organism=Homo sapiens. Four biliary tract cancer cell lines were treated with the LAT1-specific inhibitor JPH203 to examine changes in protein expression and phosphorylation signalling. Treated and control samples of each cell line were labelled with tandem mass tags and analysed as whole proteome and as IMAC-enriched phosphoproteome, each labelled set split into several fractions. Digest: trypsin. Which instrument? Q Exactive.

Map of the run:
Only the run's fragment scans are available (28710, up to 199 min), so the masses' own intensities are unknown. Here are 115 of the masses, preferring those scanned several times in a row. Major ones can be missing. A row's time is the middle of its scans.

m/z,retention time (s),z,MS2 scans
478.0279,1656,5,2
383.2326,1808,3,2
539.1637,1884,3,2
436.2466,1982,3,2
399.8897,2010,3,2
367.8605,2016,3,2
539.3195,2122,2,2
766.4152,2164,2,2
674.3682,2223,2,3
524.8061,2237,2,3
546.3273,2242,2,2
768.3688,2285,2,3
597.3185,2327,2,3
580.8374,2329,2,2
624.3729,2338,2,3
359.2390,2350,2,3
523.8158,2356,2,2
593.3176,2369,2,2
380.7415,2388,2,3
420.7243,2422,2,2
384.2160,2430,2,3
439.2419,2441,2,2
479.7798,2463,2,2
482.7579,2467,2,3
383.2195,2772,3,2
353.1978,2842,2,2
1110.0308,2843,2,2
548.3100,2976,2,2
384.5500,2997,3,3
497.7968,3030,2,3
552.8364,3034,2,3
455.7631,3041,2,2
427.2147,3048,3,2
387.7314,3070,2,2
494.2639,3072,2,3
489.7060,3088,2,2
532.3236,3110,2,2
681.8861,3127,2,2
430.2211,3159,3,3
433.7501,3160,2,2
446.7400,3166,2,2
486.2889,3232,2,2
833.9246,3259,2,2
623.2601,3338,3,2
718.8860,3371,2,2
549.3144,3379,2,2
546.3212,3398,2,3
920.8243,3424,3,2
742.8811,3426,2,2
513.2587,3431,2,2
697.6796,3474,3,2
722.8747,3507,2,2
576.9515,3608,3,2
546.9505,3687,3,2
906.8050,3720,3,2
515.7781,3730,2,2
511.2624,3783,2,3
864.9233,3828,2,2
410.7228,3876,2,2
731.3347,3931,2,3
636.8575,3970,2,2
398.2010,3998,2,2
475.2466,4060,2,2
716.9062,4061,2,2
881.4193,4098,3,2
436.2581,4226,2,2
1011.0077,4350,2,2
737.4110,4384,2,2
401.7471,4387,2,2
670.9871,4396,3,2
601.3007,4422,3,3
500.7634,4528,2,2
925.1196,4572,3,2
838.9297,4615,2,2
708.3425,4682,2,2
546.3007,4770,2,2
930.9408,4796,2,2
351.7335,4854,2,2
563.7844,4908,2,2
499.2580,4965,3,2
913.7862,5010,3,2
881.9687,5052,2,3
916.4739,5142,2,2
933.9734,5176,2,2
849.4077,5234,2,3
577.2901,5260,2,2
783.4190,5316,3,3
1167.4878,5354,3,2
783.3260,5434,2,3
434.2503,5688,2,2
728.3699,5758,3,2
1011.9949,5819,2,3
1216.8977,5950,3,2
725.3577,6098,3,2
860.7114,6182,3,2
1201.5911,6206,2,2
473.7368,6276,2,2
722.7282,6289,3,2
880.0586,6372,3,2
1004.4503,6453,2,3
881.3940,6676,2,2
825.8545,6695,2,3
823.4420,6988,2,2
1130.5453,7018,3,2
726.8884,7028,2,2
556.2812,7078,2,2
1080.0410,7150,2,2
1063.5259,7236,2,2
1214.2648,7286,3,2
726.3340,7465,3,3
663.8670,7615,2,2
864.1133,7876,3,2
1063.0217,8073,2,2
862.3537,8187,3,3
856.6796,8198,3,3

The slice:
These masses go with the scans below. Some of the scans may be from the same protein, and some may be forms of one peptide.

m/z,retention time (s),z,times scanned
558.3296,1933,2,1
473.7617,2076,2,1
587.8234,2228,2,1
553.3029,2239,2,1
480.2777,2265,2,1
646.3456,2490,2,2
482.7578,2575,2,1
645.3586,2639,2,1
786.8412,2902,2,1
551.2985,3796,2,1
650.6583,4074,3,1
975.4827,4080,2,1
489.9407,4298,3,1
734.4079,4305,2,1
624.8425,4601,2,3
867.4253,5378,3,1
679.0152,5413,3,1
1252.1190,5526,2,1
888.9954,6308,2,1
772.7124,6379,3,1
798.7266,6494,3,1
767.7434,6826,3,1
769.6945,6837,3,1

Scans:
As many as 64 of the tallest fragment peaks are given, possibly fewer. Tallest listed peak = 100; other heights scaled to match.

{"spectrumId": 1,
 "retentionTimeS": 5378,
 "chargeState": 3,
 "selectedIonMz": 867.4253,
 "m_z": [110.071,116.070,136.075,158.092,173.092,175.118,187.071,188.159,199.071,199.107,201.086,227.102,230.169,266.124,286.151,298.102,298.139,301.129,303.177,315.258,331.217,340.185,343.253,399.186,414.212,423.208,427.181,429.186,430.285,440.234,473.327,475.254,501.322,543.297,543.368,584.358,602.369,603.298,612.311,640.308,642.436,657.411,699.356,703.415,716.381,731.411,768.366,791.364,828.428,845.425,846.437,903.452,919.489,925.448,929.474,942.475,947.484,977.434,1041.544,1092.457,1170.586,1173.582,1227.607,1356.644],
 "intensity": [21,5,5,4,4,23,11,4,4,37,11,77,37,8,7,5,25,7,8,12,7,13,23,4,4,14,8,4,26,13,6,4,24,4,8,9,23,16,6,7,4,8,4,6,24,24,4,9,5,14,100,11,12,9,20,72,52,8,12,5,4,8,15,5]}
What each peak is:
175.118: y1
303.177: y2
440.234: y3
603.298: y4
716.381: y5
845.425: y6
942.475: y7
1041.544: y8
1170.586: y9
1227.607: y10
1356.644: y11
343.253: b1
430.285: b2
501.322: b3
602.369: b4
731.411: b5
846.437: b6
947.484: b7
1173.582: b9
158.092: y1-NH3
286.151: y2-NH3
423.208: y3-NH3
699.356: y5-NH3
414.212: y6-H2O 2+
925.448: y7-NH3
584.358: b4-H2O
828.428: b6-H2O
929.474: b7-H2O
315.258: a1
473.327: a3
703.415: a5
919.489: a7
173.092: internal AT
187.071: internal EG
199.107: internal TP
201.086: internal EA
227.102: internal PE
266.124: internal HQ
298.139: internal PEA
301.129: internal YH
340.185: internal PEL
399.186: internal TPEA
427.181: internal PEAE
429.186: internal YHQ
640.308: internal PELYH
768.366: internal PELYHQ
110.071: imm(H)
136.075: imm(Y)
230.169: cleaved tag
Top candidate: [TMT6plex]-ISATEDTPEAEGEVPELYHQR [very high, 99%]
From: KIF-binding protein (KIFBP, Q96EK5)

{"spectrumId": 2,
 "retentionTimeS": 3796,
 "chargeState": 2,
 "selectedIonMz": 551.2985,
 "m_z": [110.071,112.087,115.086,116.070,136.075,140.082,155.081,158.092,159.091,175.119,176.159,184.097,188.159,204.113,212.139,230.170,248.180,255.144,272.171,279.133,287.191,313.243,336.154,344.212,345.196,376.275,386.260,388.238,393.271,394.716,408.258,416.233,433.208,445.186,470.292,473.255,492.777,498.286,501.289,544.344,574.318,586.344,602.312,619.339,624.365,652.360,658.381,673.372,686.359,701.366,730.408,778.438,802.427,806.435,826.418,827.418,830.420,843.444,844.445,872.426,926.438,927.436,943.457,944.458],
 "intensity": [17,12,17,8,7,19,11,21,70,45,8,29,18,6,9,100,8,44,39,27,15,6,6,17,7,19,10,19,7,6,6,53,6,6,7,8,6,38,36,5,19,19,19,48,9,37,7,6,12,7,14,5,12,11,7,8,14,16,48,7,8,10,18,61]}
What each peak is:
175.119: y1
272.171: y2
686.359: y5
287.191: b1
416.233: b2
602.312: b3
830.420: b5
158.092: y1-NH3
255.144: y2-NH3
388.238: a2
574.318: a3
802.427: a5
112.087: imm(R-NH3)
159.091: imm(W)
230.170: cleaved tag
Top candidate: [TMT6plex]-GEWQ[Deamidated]VPR [high, 95%]
From: Isoform 2 of NADH dehydrogenase [ubiquinone] 1 beta subcomplex subunit 1 (NDUFB1, O75438-2)

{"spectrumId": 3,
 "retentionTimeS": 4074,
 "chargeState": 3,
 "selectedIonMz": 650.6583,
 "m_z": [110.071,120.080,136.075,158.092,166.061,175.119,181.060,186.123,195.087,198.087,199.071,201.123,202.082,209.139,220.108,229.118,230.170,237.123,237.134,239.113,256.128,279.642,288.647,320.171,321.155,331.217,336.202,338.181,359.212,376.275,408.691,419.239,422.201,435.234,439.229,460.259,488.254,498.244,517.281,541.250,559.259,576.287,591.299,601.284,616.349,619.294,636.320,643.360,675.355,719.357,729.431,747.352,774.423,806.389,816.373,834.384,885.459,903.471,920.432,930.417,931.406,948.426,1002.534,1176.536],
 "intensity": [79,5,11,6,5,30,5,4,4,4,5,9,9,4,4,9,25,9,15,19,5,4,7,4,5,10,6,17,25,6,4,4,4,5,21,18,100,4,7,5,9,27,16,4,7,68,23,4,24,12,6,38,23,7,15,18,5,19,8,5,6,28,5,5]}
What each peak is:
175.119: y1
338.181: y2
439.229: y3
576.287: y4
288.647: y4 2+
675.355: y5
774.423: y6
903.471: y7
1002.534: y8
359.212: b1
488.254: b2
619.294: b3
747.352: b4
834.384: b5
948.426: b6
1176.536: b8
158.092: y1-NH3
320.171: y2-H2O
321.155: y2-NH3
422.201: y3-NH3
559.259: y4-NH3
279.642: y4-H2O 2+
885.459: y7-H2O
601.284: b3-H2O
816.373: b5-H2O
930.417: b6-H2O
931.406: b6-NH3
331.217: a1
460.259: a2
591.299: a3
719.357: a4
806.389: a5
920.432: a6
201.123: internal VE-CO
202.082: internal SN
209.139: internal VH-CO
229.118: internal VE
237.134: internal VH
239.113: internal HT
336.202: internal VVH
110.071: imm(H)
136.075: imm(Y)
230.170: cleaved tag
Top candidate: [TMT6plex]-EEMQSNVEVVHTYR [very high, 99%]
From: Protein NDRG1 (NDRG1, Q92597)

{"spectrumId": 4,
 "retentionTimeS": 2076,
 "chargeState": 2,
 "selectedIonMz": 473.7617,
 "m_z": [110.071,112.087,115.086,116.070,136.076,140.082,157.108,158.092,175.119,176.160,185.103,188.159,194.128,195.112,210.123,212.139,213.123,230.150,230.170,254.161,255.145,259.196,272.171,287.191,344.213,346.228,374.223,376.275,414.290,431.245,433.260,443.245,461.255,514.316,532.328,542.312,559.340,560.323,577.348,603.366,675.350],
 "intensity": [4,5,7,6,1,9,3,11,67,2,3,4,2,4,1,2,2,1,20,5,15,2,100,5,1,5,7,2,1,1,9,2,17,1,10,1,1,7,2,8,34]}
What each peak is:
175.119: y1
272.171: y2
287.191: b1
374.223: b2
461.255: b3
560.323: b4
675.350: b5
157.108: y1-H2O
158.092: y1-NH3
254.161: y2-H2O
255.145: y2-NH3
443.245: b3-H2O
542.312: b4-H2O
259.196: a1
346.228: a2
433.260: a3
532.328: a4
112.087: imm(R-NH3)
230.170: cleaved tag
Top candidate: [TMT6plex]-GSSVDPR [high, 85%]
From: F-box only protein 22 (FBXO22, Q8NEZ5)

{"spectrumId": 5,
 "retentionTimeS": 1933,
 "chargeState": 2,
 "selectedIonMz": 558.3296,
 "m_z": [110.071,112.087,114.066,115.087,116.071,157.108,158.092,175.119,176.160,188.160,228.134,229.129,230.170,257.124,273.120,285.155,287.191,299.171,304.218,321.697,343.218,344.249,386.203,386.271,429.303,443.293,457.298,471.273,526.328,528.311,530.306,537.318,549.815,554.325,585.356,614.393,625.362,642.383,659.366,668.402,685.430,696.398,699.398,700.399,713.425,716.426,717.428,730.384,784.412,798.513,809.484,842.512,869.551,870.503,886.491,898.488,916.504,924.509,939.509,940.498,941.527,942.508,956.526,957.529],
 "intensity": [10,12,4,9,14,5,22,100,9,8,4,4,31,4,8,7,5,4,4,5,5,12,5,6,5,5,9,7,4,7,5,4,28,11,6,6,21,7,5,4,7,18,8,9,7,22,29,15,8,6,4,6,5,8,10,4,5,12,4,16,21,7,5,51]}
What each peak is:
175.119: y1
730.384: y7
386.271: b1
443.293: b2
642.383: b4
321.697: b4 2+
713.425: b5
941.527: b7
471.273: b7 2+
157.108: y1-H2O
158.092: y1-NH3
273.120: y2-NH3
386.203: y3-NH3
554.325: b3-NH3
625.362: b4-NH3
696.398: b5-NH3
809.484: b6-NH3
924.509: b7-NH3
614.393: a4
685.430: a5
549.815: parent-NH3 2+
257.124: internal GQA
112.087: imm(R-NH3)
230.170: cleaved tag
Top candidate: [TMT6plex]-RGQAALDR [very high, 98%]
From: Large ribosomal subunit protein uL13 (RPL13A, P40429)

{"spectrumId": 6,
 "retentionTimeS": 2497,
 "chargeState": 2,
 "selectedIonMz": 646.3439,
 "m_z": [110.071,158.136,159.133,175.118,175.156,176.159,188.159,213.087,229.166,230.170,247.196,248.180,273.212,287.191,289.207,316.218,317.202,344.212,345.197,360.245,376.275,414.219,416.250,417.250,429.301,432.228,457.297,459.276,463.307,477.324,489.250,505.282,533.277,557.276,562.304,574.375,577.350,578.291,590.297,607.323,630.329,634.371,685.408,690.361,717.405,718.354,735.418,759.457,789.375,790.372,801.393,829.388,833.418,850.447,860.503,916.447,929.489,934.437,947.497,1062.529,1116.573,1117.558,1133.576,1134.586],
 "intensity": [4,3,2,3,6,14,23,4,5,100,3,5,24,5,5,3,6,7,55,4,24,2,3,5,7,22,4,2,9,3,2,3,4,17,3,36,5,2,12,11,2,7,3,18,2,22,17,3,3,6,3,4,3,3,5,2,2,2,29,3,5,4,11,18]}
What each peak is:
376.275: y1
463.307: y2
577.350: y3
634.371: y4
735.418: y5
850.447: y6
947.497: y7
345.197: b1
557.276: b3
829.388: b6
717.405: y5-H2O
833.418: y6-NH3
929.489: y7-H2O
317.202: a1
801.393: a6
230.170: cleaved tag
Top candidate: [TMT6plex]-DPDTGNSK[TMT6plex] [high, 90%]
From: Splicing factor 3B subunit 4 (SF3B4, Q15427)

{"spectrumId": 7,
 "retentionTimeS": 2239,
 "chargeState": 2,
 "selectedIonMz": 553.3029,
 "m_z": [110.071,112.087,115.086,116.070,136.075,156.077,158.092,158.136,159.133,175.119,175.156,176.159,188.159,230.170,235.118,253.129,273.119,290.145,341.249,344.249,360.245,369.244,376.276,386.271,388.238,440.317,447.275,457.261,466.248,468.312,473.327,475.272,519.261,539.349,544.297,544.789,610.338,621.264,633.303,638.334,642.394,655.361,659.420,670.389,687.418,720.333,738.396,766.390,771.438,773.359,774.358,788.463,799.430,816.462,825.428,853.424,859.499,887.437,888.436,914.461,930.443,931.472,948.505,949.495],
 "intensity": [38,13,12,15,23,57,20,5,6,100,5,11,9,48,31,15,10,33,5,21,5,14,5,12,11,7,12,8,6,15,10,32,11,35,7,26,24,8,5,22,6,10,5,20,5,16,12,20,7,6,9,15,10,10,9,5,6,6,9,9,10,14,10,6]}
What each peak is:
175.119: y1
290.145: y2
621.264: y5
720.333: y6
386.271: b1
687.418: b4
816.462: b5
466.248: b6 2+
158.092: y1-NH3
273.119: y2-NH3
468.312: b2-NH3
539.349: b3-NH3
670.389: b4-NH3
799.430: b5-NH3
914.461: b6-NH3
659.420: a4
788.463: a5
544.297: parent-H2O 2+
544.789: parent-NH3 2+
112.087: imm(R-NH3)
230.170: cleaved tag
Top candidate: [TMT6plex]-RVAMEDR [very high, 99%]
From: Scaffold attachment factor B2 (SAFB2, Q14151)

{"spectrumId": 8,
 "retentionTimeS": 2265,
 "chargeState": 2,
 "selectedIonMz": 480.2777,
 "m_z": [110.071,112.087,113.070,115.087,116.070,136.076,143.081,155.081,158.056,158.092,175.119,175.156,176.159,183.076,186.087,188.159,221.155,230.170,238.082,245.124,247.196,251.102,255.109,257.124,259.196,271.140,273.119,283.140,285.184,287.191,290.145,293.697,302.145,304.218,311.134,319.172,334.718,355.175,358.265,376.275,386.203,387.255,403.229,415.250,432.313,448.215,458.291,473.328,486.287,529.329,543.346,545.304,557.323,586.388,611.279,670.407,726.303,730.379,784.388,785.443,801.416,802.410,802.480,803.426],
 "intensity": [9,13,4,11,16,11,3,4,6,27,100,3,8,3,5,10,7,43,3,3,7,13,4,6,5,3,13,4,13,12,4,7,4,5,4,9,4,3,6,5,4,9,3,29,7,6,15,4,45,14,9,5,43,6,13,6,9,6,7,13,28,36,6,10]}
Compared with scan 5, this peptide measures about 156.10 Da lighter. Shared peaks include that scan's y1. Shifted by that mass: scan 5's b2 to 287.191 (b1 here), b4 to 486.287 (b3 here), b5 to 557.323 (b4 here).
What each peak is:
175.119: y1
290.145: y2
403.229: y3
545.304: y5
287.191: b1
415.250: b2
486.287: b3
557.323: b4
670.407: b5
158.092: y1-NH3
273.119: y2-NH3
386.203: y3-NH3
259.196: a1
387.255: a2
458.291: a3
529.329: a4
115.087: internal AA-CO
143.081: internal AA
271.140: internal QAA
112.087: imm(R-NH3)
230.170: cleaved tag
Top candidate: [TMT6plex]-GQAALDR [very high, 99%]
From: Large ribosomal subunit protein uL13 (RPL13A, P40429)

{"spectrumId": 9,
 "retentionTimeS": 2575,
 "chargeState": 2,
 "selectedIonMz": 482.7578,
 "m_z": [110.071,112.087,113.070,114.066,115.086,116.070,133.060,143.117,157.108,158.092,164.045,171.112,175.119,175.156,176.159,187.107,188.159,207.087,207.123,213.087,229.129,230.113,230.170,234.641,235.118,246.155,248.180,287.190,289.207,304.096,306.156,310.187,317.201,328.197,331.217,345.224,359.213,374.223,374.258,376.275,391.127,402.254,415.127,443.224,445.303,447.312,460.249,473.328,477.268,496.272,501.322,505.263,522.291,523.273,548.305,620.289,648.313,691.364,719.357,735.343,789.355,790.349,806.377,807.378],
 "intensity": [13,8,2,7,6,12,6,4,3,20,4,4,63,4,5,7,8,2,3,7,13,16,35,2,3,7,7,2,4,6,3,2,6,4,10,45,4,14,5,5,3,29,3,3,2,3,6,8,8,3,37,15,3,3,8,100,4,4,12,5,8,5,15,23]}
What each peak is:
175.119: y1
246.155: y2
345.224: y3
460.249: y4
648.313: y6
317.201: b1
374.223: b2
505.263: b3
620.289: b4
719.357: b5
157.108: y1-H2O
158.092: y1-NH3
229.129: y2-NH3
328.197: y3-NH3
443.224: y4-NH3
289.207: a1
477.268: a3
691.364: a5
143.117: internal VA-CO
171.112: internal VA
304.096: internal GMN[Deamidated]
112.087: imm(R-NH3)
230.170: cleaved tag
Top candidate: [TMT6plex]-SGMN[Deamidated]VAR [very high, 99%]
From: Pyruvate kinase PKM (PKM, P14618)

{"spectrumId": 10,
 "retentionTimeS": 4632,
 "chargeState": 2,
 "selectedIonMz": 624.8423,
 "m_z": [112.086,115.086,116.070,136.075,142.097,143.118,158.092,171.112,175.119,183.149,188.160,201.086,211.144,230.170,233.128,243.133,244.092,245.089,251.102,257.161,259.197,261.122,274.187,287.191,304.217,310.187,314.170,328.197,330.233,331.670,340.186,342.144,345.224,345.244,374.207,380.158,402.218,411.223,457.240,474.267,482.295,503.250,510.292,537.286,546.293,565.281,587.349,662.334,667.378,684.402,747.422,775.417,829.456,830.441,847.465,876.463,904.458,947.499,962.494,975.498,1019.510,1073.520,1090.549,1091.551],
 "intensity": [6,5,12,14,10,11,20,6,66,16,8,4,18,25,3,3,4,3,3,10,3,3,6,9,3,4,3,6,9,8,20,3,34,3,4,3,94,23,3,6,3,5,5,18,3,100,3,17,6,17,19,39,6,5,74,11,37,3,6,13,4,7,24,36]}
What each peak is:
175.119: y1
274.187: y2
345.224: y3
474.267: y4
587.349: y5
684.402: y6
847.465: y7
962.494: y8
287.191: b1
402.218: b2
565.281: b3
662.334: b4
775.417: b5
904.458: b6
975.498: b7
158.092: y1-NH3
257.161: y2-NH3
328.197: y3-NH3
457.240: y4-NH3
667.378: y6-NH3
829.456: y7-H2O
830.441: y7-NH3
259.197: a1
537.286: a3
747.422: a5
876.463: a6
947.499: a7
143.118: internal AV-CO
171.112: internal AV
183.149: internal PL-CO
201.086: internal EA
211.144: internal PL
233.128: internal YP-CO
243.133: internal LE
261.122: internal YP
314.170: internal LEA
340.186: internal PLE
374.207: internal YPL
411.223: internal PLEA
503.250: internal YPLE
510.292: internal PLEAV
112.086: imm(R-NH3)
136.075: imm(Y)
230.170: cleaved tag
Top candidate: [TMT6plex]-GDYPLEAVR [very high, 99%]
From: Pyruvate kinase PKM (PKM, P14618)

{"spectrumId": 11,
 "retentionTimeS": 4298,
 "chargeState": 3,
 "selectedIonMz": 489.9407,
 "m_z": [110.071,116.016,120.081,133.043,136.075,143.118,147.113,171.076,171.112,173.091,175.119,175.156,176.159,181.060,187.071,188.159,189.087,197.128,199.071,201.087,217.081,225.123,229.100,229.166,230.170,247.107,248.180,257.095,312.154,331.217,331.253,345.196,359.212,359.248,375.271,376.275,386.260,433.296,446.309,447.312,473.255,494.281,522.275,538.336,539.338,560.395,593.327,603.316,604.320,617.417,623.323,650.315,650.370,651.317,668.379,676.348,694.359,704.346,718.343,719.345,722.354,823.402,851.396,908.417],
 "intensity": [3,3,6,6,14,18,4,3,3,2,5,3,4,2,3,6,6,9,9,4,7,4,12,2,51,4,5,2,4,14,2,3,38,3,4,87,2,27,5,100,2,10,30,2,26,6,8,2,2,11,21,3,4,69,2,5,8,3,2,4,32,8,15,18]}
What each peak is:
376.275: y1
447.312: y2
560.395: y3
617.417: y4
359.212: b1
522.275: b2
651.317: b3
722.354: b4
851.396: b5
908.417: b6
359.248: y1-NH3
704.346: b4-H2O
331.217: a1
494.281: a2
623.323: a3
694.359: a4
823.402: a5
143.118: internal GI-CO
171.112: internal GI
173.091: internal EA-CO
187.071: internal EG
201.087: internal EA
136.075: imm(Y)
230.170: cleaved tag
Top candidate: [TMT6plex]-EYEAEGIAK[TMT6plex] [very high, 99%]
From: Methylcrotonoyl-CoA carboxylase beta chain, mitochondrial (MCCC2, Q9HCC0)

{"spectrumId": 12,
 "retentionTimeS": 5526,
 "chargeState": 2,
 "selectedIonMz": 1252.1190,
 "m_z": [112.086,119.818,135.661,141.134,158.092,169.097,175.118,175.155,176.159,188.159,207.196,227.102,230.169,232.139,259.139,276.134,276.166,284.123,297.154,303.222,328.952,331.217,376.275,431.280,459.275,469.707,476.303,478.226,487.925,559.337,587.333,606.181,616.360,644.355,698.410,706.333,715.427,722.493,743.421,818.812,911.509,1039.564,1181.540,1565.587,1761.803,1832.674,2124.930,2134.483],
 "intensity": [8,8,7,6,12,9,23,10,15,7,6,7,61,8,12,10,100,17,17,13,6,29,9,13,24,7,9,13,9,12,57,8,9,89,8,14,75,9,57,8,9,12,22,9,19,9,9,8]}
What each peak is:
175.118: y1
276.166: y2
478.226: y4
706.333: y6
1181.540: y10
331.217: b1
459.275: b2
587.333: b3
644.355: b4
743.421: b5
911.509: b7
1039.564: b8
158.092: y1-NH3
259.139: y2-NH3
303.222: a1
431.280: a2
559.337: a3
616.360: a4
715.427: a5
169.097: internal PA
276.134: internal FQ
284.123: internal PAD
297.154: internal PAQ
112.086: imm(R-NH3)
230.169: cleaved tag
Top candidate: [TMT6plex]-TQQGVPAQPADFQAEVESDTR [very high, 99%]
From: Receptor-type tyrosine-protein phosphatase F (PTPRF, P10586)

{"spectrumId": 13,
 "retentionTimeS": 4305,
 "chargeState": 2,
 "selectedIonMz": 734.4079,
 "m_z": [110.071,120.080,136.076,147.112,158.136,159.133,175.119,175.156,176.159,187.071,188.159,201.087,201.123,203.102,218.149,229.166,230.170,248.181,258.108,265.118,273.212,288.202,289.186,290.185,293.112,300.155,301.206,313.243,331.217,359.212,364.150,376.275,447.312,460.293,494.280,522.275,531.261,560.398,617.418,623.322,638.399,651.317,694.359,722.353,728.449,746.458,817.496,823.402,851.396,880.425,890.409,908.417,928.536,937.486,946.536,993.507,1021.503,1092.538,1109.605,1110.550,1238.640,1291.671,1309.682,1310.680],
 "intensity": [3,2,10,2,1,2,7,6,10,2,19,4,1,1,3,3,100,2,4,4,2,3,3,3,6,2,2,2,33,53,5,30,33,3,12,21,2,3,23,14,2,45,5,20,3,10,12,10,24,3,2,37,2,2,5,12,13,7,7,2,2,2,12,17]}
The same neutral mass as scan 11, at another charge and at about the same time. Shared peaks include scan 11's b3, b4, b5, b6, y1, y2, y3 and y4.
What each peak is:
376.275: y1
447.312: y2
560.398: y3
617.418: y4
746.458: y5
817.496: y6
946.536: y7
1109.605: y8
359.212: b1
522.275: b2
651.317: b3
722.353: b4
851.396: b5
908.417: b6
1021.503: b7
1092.538: b8
728.449: y5-H2O
928.536: y7-H2O
890.409: b6-H2O
331.217: a1
494.280: a2
623.322: a3
694.359: a4
823.402: a5
880.425: a6
993.507: a7
187.071: internal EG
201.087: internal EA
258.108: internal AEG
265.118: internal YE-CO
293.112: internal YE
300.155: internal EGI
364.150: internal YEA
136.076: imm(Y)
230.170: cleaved tag
Top candidate: [TMT6plex]-EYEAEGIAK[TMT6plex] [very high, 99%]
From: Methylcrotonoyl-CoA carboxylase beta chain, mitochondrial (MCCC2, Q9HCC0)

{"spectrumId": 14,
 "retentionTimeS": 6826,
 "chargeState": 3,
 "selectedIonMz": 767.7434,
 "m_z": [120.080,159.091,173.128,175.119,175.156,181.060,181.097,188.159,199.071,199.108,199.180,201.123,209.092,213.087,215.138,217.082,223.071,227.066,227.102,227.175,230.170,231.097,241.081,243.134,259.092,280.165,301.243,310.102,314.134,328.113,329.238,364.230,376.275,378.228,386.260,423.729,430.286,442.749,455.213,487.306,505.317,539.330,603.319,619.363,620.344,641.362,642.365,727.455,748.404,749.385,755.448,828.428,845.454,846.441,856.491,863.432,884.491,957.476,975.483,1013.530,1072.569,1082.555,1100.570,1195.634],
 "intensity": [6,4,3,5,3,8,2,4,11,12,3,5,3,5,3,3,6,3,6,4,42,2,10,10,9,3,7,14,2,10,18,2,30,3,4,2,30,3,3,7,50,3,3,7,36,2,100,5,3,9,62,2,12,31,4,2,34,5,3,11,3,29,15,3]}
What each peak is:
376.275: y1
505.317: y2
620.344: y3
749.385: y4
846.441: y5
975.483: y6
329.238: b1
430.286: b2
642.365: b4
755.448: b5
884.491: b6
1013.530: b7
1100.570: b8
487.306: y2-H2O
603.319: y3-NH3
828.428: y5-H2O
957.476: y6-H2O
1082.555: b8-H2O
1195.634: b9-H2O
301.243: a1
727.455: a5
856.491: a6
1072.569: a8
173.128: internal SL-CO
181.097: internal TP-H2O
199.071: internal ES-H2O
199.108: internal TP
199.180: internal LL-CO
201.123: internal SL
209.092: internal EP-H2O
213.087: internal PD
215.138: internal IE-CO
217.082: internal ES
227.102: internal EP
227.175: internal LL
231.097: internal EE-CO
241.081: internal EE-H2O
243.134: internal IE
259.092: internal EE
314.134: internal TPD
455.213: internal PDIE
230.170: cleaved tag
Top candidate: [TMT6plex]-VTPDIEESLLEPEN[Deamidated]EK[TMT6plex] [very high, 99%]
From: Scaffold attachment factor B2 (SAFB2, Q14151)

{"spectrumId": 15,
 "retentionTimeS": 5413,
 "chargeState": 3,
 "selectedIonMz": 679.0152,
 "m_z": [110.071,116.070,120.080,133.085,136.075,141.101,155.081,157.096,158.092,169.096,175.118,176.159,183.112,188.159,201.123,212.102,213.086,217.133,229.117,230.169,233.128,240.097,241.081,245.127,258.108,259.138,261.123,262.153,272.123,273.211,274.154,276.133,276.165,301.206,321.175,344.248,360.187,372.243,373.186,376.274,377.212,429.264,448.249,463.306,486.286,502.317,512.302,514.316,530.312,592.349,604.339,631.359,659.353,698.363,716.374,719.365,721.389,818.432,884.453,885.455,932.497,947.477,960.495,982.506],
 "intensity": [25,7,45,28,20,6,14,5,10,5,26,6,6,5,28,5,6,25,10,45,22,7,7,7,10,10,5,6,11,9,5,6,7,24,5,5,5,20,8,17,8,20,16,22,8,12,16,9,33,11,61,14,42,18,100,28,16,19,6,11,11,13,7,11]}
What each peak is:
175.118: y1
276.165: y2
377.212: y3
448.249: y4
604.339: y6
719.365: y7
360.187: y7 2+
818.432: y8
947.477: y9
301.206: b1
372.243: b2
429.264: b3
530.312: b4
659.353: b5
716.374: b6
960.495: b8
158.092: y1-NH3
259.138: y2-NH3
512.302: b4-H2O
698.363: b6-H2O
273.211: a1
344.248: a2
502.317: a4
631.359: a5
932.497: a8
155.081: internal GP
157.096: internal GV
201.123: internal EV-CO
217.133: internal PF-CO
229.117: internal EV
240.097: internal QE-H2O
245.127: internal PF
258.108: internal QE
272.123: internal VDG
276.133: internal FQ
373.186: internal PFQ
120.080: imm(F)
230.169: cleaved tag
Top candidate: [TMT6plex]-AAGTEGPFQEVDGVATTR [very high, 99%]
From: Receptor-type tyrosine-protein phosphatase F (PTPRF, P10586)

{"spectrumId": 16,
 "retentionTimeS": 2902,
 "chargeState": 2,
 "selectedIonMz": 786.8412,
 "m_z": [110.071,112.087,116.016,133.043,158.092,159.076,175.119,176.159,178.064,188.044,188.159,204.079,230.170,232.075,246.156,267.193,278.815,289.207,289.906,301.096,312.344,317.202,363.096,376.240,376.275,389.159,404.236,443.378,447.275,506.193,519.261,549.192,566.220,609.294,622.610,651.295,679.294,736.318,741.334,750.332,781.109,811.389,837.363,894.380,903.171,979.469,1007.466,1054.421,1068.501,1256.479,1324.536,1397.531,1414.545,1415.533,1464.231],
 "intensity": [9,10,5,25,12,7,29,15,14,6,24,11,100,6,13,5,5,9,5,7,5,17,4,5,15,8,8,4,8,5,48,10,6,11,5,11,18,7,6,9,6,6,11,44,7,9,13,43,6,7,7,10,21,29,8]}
What each peak is:
175.119: y1
246.156: y2
566.220: y4
736.318: y6
1054.421: y9
1256.479: y11
317.202: b1
404.236: b2
519.261: b3
679.294: b4
750.332: b5
837.363: b6
894.380: b7
1007.466: b8
158.092: y1-NH3
389.159: y3-NH3
549.192: y4-NH3
289.207: a1
376.240: a2
651.295: a4
979.469: a8
159.076: internal AS
204.079: internal C[Carbamidomethyl]A-CO
232.075: internal C[Carbamidomethyl]A
363.096: internal SDC[Carbamidomethyl]
112.087: imm(R-NH3)
133.043: imm(C(cam))
230.170: cleaved tag
Top candidate: [TMT6plex]-SSDC[Carbamidomethyl]ASGLC[Carbamidomethyl]C[Carbamidomethyl]AR [very high, 99%]
From: Dickkopf-related protein 1 (DKK1, O94907)

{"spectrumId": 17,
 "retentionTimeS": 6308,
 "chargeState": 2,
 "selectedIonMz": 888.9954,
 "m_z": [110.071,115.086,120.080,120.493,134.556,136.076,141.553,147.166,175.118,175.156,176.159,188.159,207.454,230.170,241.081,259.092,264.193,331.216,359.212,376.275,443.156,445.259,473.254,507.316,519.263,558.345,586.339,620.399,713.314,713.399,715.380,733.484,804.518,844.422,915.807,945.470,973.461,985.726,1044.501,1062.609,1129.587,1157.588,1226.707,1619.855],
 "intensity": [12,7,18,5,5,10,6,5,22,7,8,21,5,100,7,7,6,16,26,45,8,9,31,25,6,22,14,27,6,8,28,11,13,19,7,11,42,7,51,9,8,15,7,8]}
What each peak is:
376.275: y1
507.316: y2
620.399: y3
733.484: y4
804.518: y5
1062.609: y7
359.212: b1
473.254: b2
586.339: b3
715.380: b4
844.422: b5
973.461: b6
1044.501: b7
1157.588: b8
331.216: a1
445.259: a2
558.345: a3
945.470: a6
1129.587: a8
241.081: internal EE-H2O
259.092: internal EE
230.170: cleaved tag
Top candidate: [TMT6plex]-ENLEEEAIIMK[TMT6plex] [very high, 99%]
From: NADH dehydrogenase [ubiquinone] 1 alpha subcomplex subunit 13 (NDUFA13, Q9P0J0)

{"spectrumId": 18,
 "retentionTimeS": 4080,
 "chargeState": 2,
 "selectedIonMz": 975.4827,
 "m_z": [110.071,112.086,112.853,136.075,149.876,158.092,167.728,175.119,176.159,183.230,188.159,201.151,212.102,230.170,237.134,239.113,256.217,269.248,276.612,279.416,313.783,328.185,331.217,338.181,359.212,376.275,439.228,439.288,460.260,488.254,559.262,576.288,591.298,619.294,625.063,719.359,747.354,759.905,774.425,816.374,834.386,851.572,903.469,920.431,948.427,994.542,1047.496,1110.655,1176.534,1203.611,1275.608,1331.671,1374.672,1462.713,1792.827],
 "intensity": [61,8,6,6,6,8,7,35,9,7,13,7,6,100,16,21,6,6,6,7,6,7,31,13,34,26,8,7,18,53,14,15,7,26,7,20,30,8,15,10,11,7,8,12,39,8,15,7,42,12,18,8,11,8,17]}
The same neutral mass as scan 3, at another charge and at about the same time. The peaks in common include that scan's b6, b8, y1, y2, y3, y4, y6 and y7.
What each peak is:
175.119: y1
338.181: y2
439.228: y3
576.288: y4
774.425: y6
903.469: y7
1203.611: y10
1331.671: y11
1462.713: y12
359.212: b1
488.254: b2
619.294: b3
747.354: b4
834.386: b5
948.427: b6
1047.496: b7
1176.534: b8
1275.608: b9
1374.672: b10
158.092: y1-NH3
559.262: y4-NH3
816.374: b5-H2O
331.217: a1
460.260: a2
591.298: a3
719.359: a4
920.431: a6
237.134: internal VH
239.113: internal HT
328.185: internal VEV
110.071: imm(H)
112.086: imm(R-NH3)
136.075: imm(Y)
230.170: cleaved tag
Top candidate: [TMT6plex]-EEMQSNVEVVHTYR [very high, 99%]
From: Protein NDRG1 (NDRG1, Q92597)

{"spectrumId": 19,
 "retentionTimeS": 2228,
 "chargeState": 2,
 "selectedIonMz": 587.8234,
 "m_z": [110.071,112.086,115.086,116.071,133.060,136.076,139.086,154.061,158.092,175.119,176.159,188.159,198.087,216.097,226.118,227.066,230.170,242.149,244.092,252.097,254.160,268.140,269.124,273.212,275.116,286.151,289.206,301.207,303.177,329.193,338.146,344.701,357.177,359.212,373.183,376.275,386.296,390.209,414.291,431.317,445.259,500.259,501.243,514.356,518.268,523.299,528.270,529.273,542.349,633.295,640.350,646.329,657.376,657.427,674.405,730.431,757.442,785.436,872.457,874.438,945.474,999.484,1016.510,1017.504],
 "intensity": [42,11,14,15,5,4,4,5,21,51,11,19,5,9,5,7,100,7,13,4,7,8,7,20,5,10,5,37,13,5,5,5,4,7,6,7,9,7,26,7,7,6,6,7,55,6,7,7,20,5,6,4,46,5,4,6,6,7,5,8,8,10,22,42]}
What each peak is:
175.119: y1
303.177: y2
390.209: y3
518.268: y4
633.295: y5
874.438: y7
301.207: b1
414.291: b2
542.349: b3
657.376: b4
785.436: b5
158.092: y1-NH3
286.151: y2-NH3
373.183: y3-NH3
500.259: y4-H2O
501.243: y4-NH3
640.350: b4-NH3
273.212: a1
386.296: a2
514.356: a3
757.442: a5
198.087: internal QS-H2O
216.097: internal QS
242.149: internal LQ
244.092: internal QD
357.177: internal LQD
112.086: imm(R-NH3)
230.170: cleaved tag
Top candidate: [TMT6plex]-ALQDQSQR [very high, 99%]
From: Protein SCAI (SCAI, Q8N9R8)

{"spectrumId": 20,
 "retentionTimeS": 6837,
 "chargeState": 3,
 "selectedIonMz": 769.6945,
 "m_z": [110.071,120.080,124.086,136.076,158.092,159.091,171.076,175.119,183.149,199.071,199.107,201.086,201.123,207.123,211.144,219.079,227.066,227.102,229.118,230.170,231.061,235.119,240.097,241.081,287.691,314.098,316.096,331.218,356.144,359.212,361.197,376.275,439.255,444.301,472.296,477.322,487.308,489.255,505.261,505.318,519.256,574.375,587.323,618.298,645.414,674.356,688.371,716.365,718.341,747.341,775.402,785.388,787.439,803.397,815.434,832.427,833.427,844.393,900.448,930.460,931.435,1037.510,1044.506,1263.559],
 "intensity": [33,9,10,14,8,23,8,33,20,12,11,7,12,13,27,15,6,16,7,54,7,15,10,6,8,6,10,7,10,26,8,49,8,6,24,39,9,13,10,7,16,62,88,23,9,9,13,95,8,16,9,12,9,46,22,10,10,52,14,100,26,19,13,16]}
What each peak is:
175.119: y1
361.197: y2
489.255: y3
618.298: y4
747.341: y5
844.393: y6
1044.506: y8
359.212: b1
472.296: b2
587.323: b3
716.365: b4
815.434: b5
930.460: b6
1263.559: b9
158.092: y1-NH3
331.218: a1
444.301: a2
688.371: a4
787.439: a5
199.107: internal PE-CO
201.123: internal LS
219.079: internal MS
227.102: internal PE
229.118: internal LD
356.144: internal PEE
159.091: imm(W)
230.170: cleaved tag
Top candidate: [TMT6plex]-ELDEVDMSDLSPEEQWR [very high, 99%]
From: E3 ubiquitin ligase RNF121 (RNF121, Q9H920)

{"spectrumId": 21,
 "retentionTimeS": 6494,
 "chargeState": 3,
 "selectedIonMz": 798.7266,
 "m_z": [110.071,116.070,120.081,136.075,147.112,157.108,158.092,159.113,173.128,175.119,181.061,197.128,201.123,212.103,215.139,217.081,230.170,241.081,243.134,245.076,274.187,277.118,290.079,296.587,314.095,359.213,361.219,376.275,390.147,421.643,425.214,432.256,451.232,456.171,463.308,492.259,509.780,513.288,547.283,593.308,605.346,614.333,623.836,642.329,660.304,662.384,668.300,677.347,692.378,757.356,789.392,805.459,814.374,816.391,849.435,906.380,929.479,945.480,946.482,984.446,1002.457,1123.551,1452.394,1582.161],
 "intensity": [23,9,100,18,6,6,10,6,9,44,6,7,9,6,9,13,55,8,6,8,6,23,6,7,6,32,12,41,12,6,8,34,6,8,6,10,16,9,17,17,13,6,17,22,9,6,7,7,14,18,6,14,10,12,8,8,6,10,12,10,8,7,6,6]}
What each peak is:
175.119: y1
274.187: y2
361.219: y3
492.259: y4
593.308: y5
692.378: y6
805.459: y7
359.213: b1
513.288: b3
642.329: b4
757.356: b5
814.374: b6
1002.457: b8
157.108: y1-H2O
158.092: y1-NH3
984.446: b8-H2O
614.333: a4
456.171: internal PGEN[Deamidated]G
230.170: cleaved tag
Top candidate: [TMT6plex]-EPGEN[Deamidated]GTSLTDEELVTMSVR [very high, 99%]
From: Transcription factor MafG (MAFG, O15525)

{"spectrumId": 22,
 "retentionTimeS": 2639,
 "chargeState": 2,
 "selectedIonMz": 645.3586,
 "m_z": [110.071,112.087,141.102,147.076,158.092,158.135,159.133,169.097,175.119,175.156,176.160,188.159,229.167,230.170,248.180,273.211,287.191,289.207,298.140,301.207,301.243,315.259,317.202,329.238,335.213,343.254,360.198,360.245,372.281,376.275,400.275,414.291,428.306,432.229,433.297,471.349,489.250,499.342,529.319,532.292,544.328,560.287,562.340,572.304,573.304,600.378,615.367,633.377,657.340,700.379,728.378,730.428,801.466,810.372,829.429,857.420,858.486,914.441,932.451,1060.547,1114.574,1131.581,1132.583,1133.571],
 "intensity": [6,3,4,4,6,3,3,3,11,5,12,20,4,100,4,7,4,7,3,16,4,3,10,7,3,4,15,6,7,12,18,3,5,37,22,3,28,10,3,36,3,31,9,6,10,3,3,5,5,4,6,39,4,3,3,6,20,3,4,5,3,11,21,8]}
What each peak is:
376.275: y1
433.297: y2
562.340: y3
633.377: y4
730.428: y5
801.466: y6
858.486: y7
317.202: b1
432.229: b2
489.250: b3
560.287: b4
657.340: b5
728.378: b6
857.420: b7
914.441: b8
544.328: y3-H2O
615.367: y4-H2O
289.207: a1
532.292: a4
700.379: a6
829.429: a7
298.140: internal PAE
230.170: cleaved tag
Top candidate: [TMT6plex]-SDGAPAEGK[TMT6plex] [very high, 99%]
From: THO complex subunit 5 (THOC5, Q13769)

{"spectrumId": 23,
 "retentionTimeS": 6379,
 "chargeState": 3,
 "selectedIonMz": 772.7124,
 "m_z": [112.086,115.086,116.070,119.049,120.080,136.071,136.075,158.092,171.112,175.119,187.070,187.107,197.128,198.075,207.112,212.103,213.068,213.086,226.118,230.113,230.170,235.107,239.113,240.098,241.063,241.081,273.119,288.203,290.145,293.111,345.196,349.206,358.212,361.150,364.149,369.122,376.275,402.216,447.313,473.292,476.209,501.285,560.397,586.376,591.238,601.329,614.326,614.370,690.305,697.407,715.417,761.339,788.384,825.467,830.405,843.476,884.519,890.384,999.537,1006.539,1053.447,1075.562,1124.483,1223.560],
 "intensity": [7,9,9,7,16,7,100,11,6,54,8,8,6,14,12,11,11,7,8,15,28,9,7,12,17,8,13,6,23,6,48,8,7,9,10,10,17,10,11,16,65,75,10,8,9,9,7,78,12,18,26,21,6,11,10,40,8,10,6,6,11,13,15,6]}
What each peak is:
175.119: y1
290.145: y2
476.209: y4
591.238: y5
690.305: y6
761.339: y7
890.384: y8
1053.447: y9
1124.483: y10
1223.560: y11
345.196: b1
402.216: b2
501.285: b3
614.370: b4
715.417: b5
843.476: b6
1006.539: b7
158.092: y1-NH3
273.119: y2-NH3
697.407: b5-H2O
825.467: b6-H2O
1075.562: b8-H2O
473.292: a3
586.376: a4
171.112: internal VA
187.070: internal GE
187.107: internal SV
207.112: internal AY-CO
212.103: internal TQ-H2O
230.113: internal TQ
235.107: internal AY
293.111: internal YE
364.149: internal AYE
112.086: imm(R-NH3)
136.075: imm(Y)
230.170: cleaved tag
Top candidate: [TMT6plex]-N[Deamidated]GVITQYSVAYEAVDGEDR [very high, 99%]
From: Receptor-type tyrosine-protein phosphatase F (PTPRF, P10586)

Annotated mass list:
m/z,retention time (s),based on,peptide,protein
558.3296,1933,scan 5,[TMT6plex]-RGQAALDR,RPL13A
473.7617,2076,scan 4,[TMT6plex]-GSSVDPR,FBXO22
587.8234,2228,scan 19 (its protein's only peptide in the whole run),[TMT6plex]-ALQDQSQR,SCAI (rests on one peptide)
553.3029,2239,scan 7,[TMT6plex]-RVAMEDR,SAFB2
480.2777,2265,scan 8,[TMT6plex]-GQAALDR,RPL13A
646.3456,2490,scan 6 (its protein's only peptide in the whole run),[TMT6plex]-DPDTGNSK[TMT6plex],SF3B4 (rests on one peptide)
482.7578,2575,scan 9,[TMT6plex]-SGMN[Deamidated]VAR,PKM
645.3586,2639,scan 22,[TMT6plex]-SDGAPAEGK[TMT6plex],THOC5
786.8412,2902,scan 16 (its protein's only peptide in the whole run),[TMT6plex]-SSDC[Carbamidomethyl]ASGLC[Carbamidomethyl]C[Carbamidomethyl]AR,DKK1 (rests on one peptide)
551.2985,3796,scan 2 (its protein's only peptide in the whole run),[TMT6plex]-GEWQ[Deamidated]VPR,NDUFB1 (rests on one peptide)
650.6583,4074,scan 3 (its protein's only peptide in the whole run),[TMT6plex]-EEMQSNVEVVHTYR,NDRG1 (rests on one peptide)
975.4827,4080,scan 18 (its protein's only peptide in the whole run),[TMT6plex]-EEMQSNVEVVHTYR,NDRG1 (rests on one peptide)
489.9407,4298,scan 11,[TMT6plex]-EYEAEGIAK[TMT6plex],MCCC2
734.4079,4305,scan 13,[TMT6plex]-EYEAEGIAK[TMT6plex],MCCC2
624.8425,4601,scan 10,[TMT6plex]-GDYPLEAVR,PKM
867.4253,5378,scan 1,[TMT6plex]-ISATEDTPEAEGEVPELYHQR,KIFBP
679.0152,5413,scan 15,[TMT6plex]-AAGTEGPFQEVDGVATTR,PTPRF
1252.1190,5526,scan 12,[TMT6plex]-TQQGVPAQPADFQAEVESDTR,PTPRF
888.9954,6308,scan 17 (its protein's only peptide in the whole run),[TMT6plex]-ENLEEEAIIMK[TMT6plex],NDUFA13 (rests on one peptide)
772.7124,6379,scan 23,[TMT6plex]-N[Deamidated]GVITQYSVAYEAVDGEDR,PTPRF
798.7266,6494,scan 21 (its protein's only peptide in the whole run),[TMT6plex]-EPGEN[Deamidated]GTSLTDEELVTMSVR,MAFG (rests on one peptide)
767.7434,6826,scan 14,[TMT6plex]-VTPDIEESLLEPEN[Deamidated]EK[TMT6plex],SAFB2
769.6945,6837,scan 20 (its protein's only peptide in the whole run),[TMT6plex]-ELDEVDMSDLSPEEQWR,RNF121 (rests on one peptide)

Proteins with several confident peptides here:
- Scans 5 and 8: 2 peptides of Large ribosomal subunit protein uL13 (RPL13A, P40429). These scans cover residues 94-101 of its 203 residues.
- Scans 7 and 14: 2 peptides of Scaffold attachment factor B2 (SAFB2, Q14151). These scans cover residues 200-215 and 747-753 of its 953 residues.
- Scans 9 and 10: 2 peptides of Pyruvate kinase PKM (PKM, P14618). These scans cover residues 67-73 and 368-376 of its 531 residues.
- Scans 12, 15 and 23: 3 peptides of Receptor-type tyrosine-protein phosphatase F (PTPRF, P10586). These scans cover residues 356-373, 507-527 and 636-654 of its 1907 residues.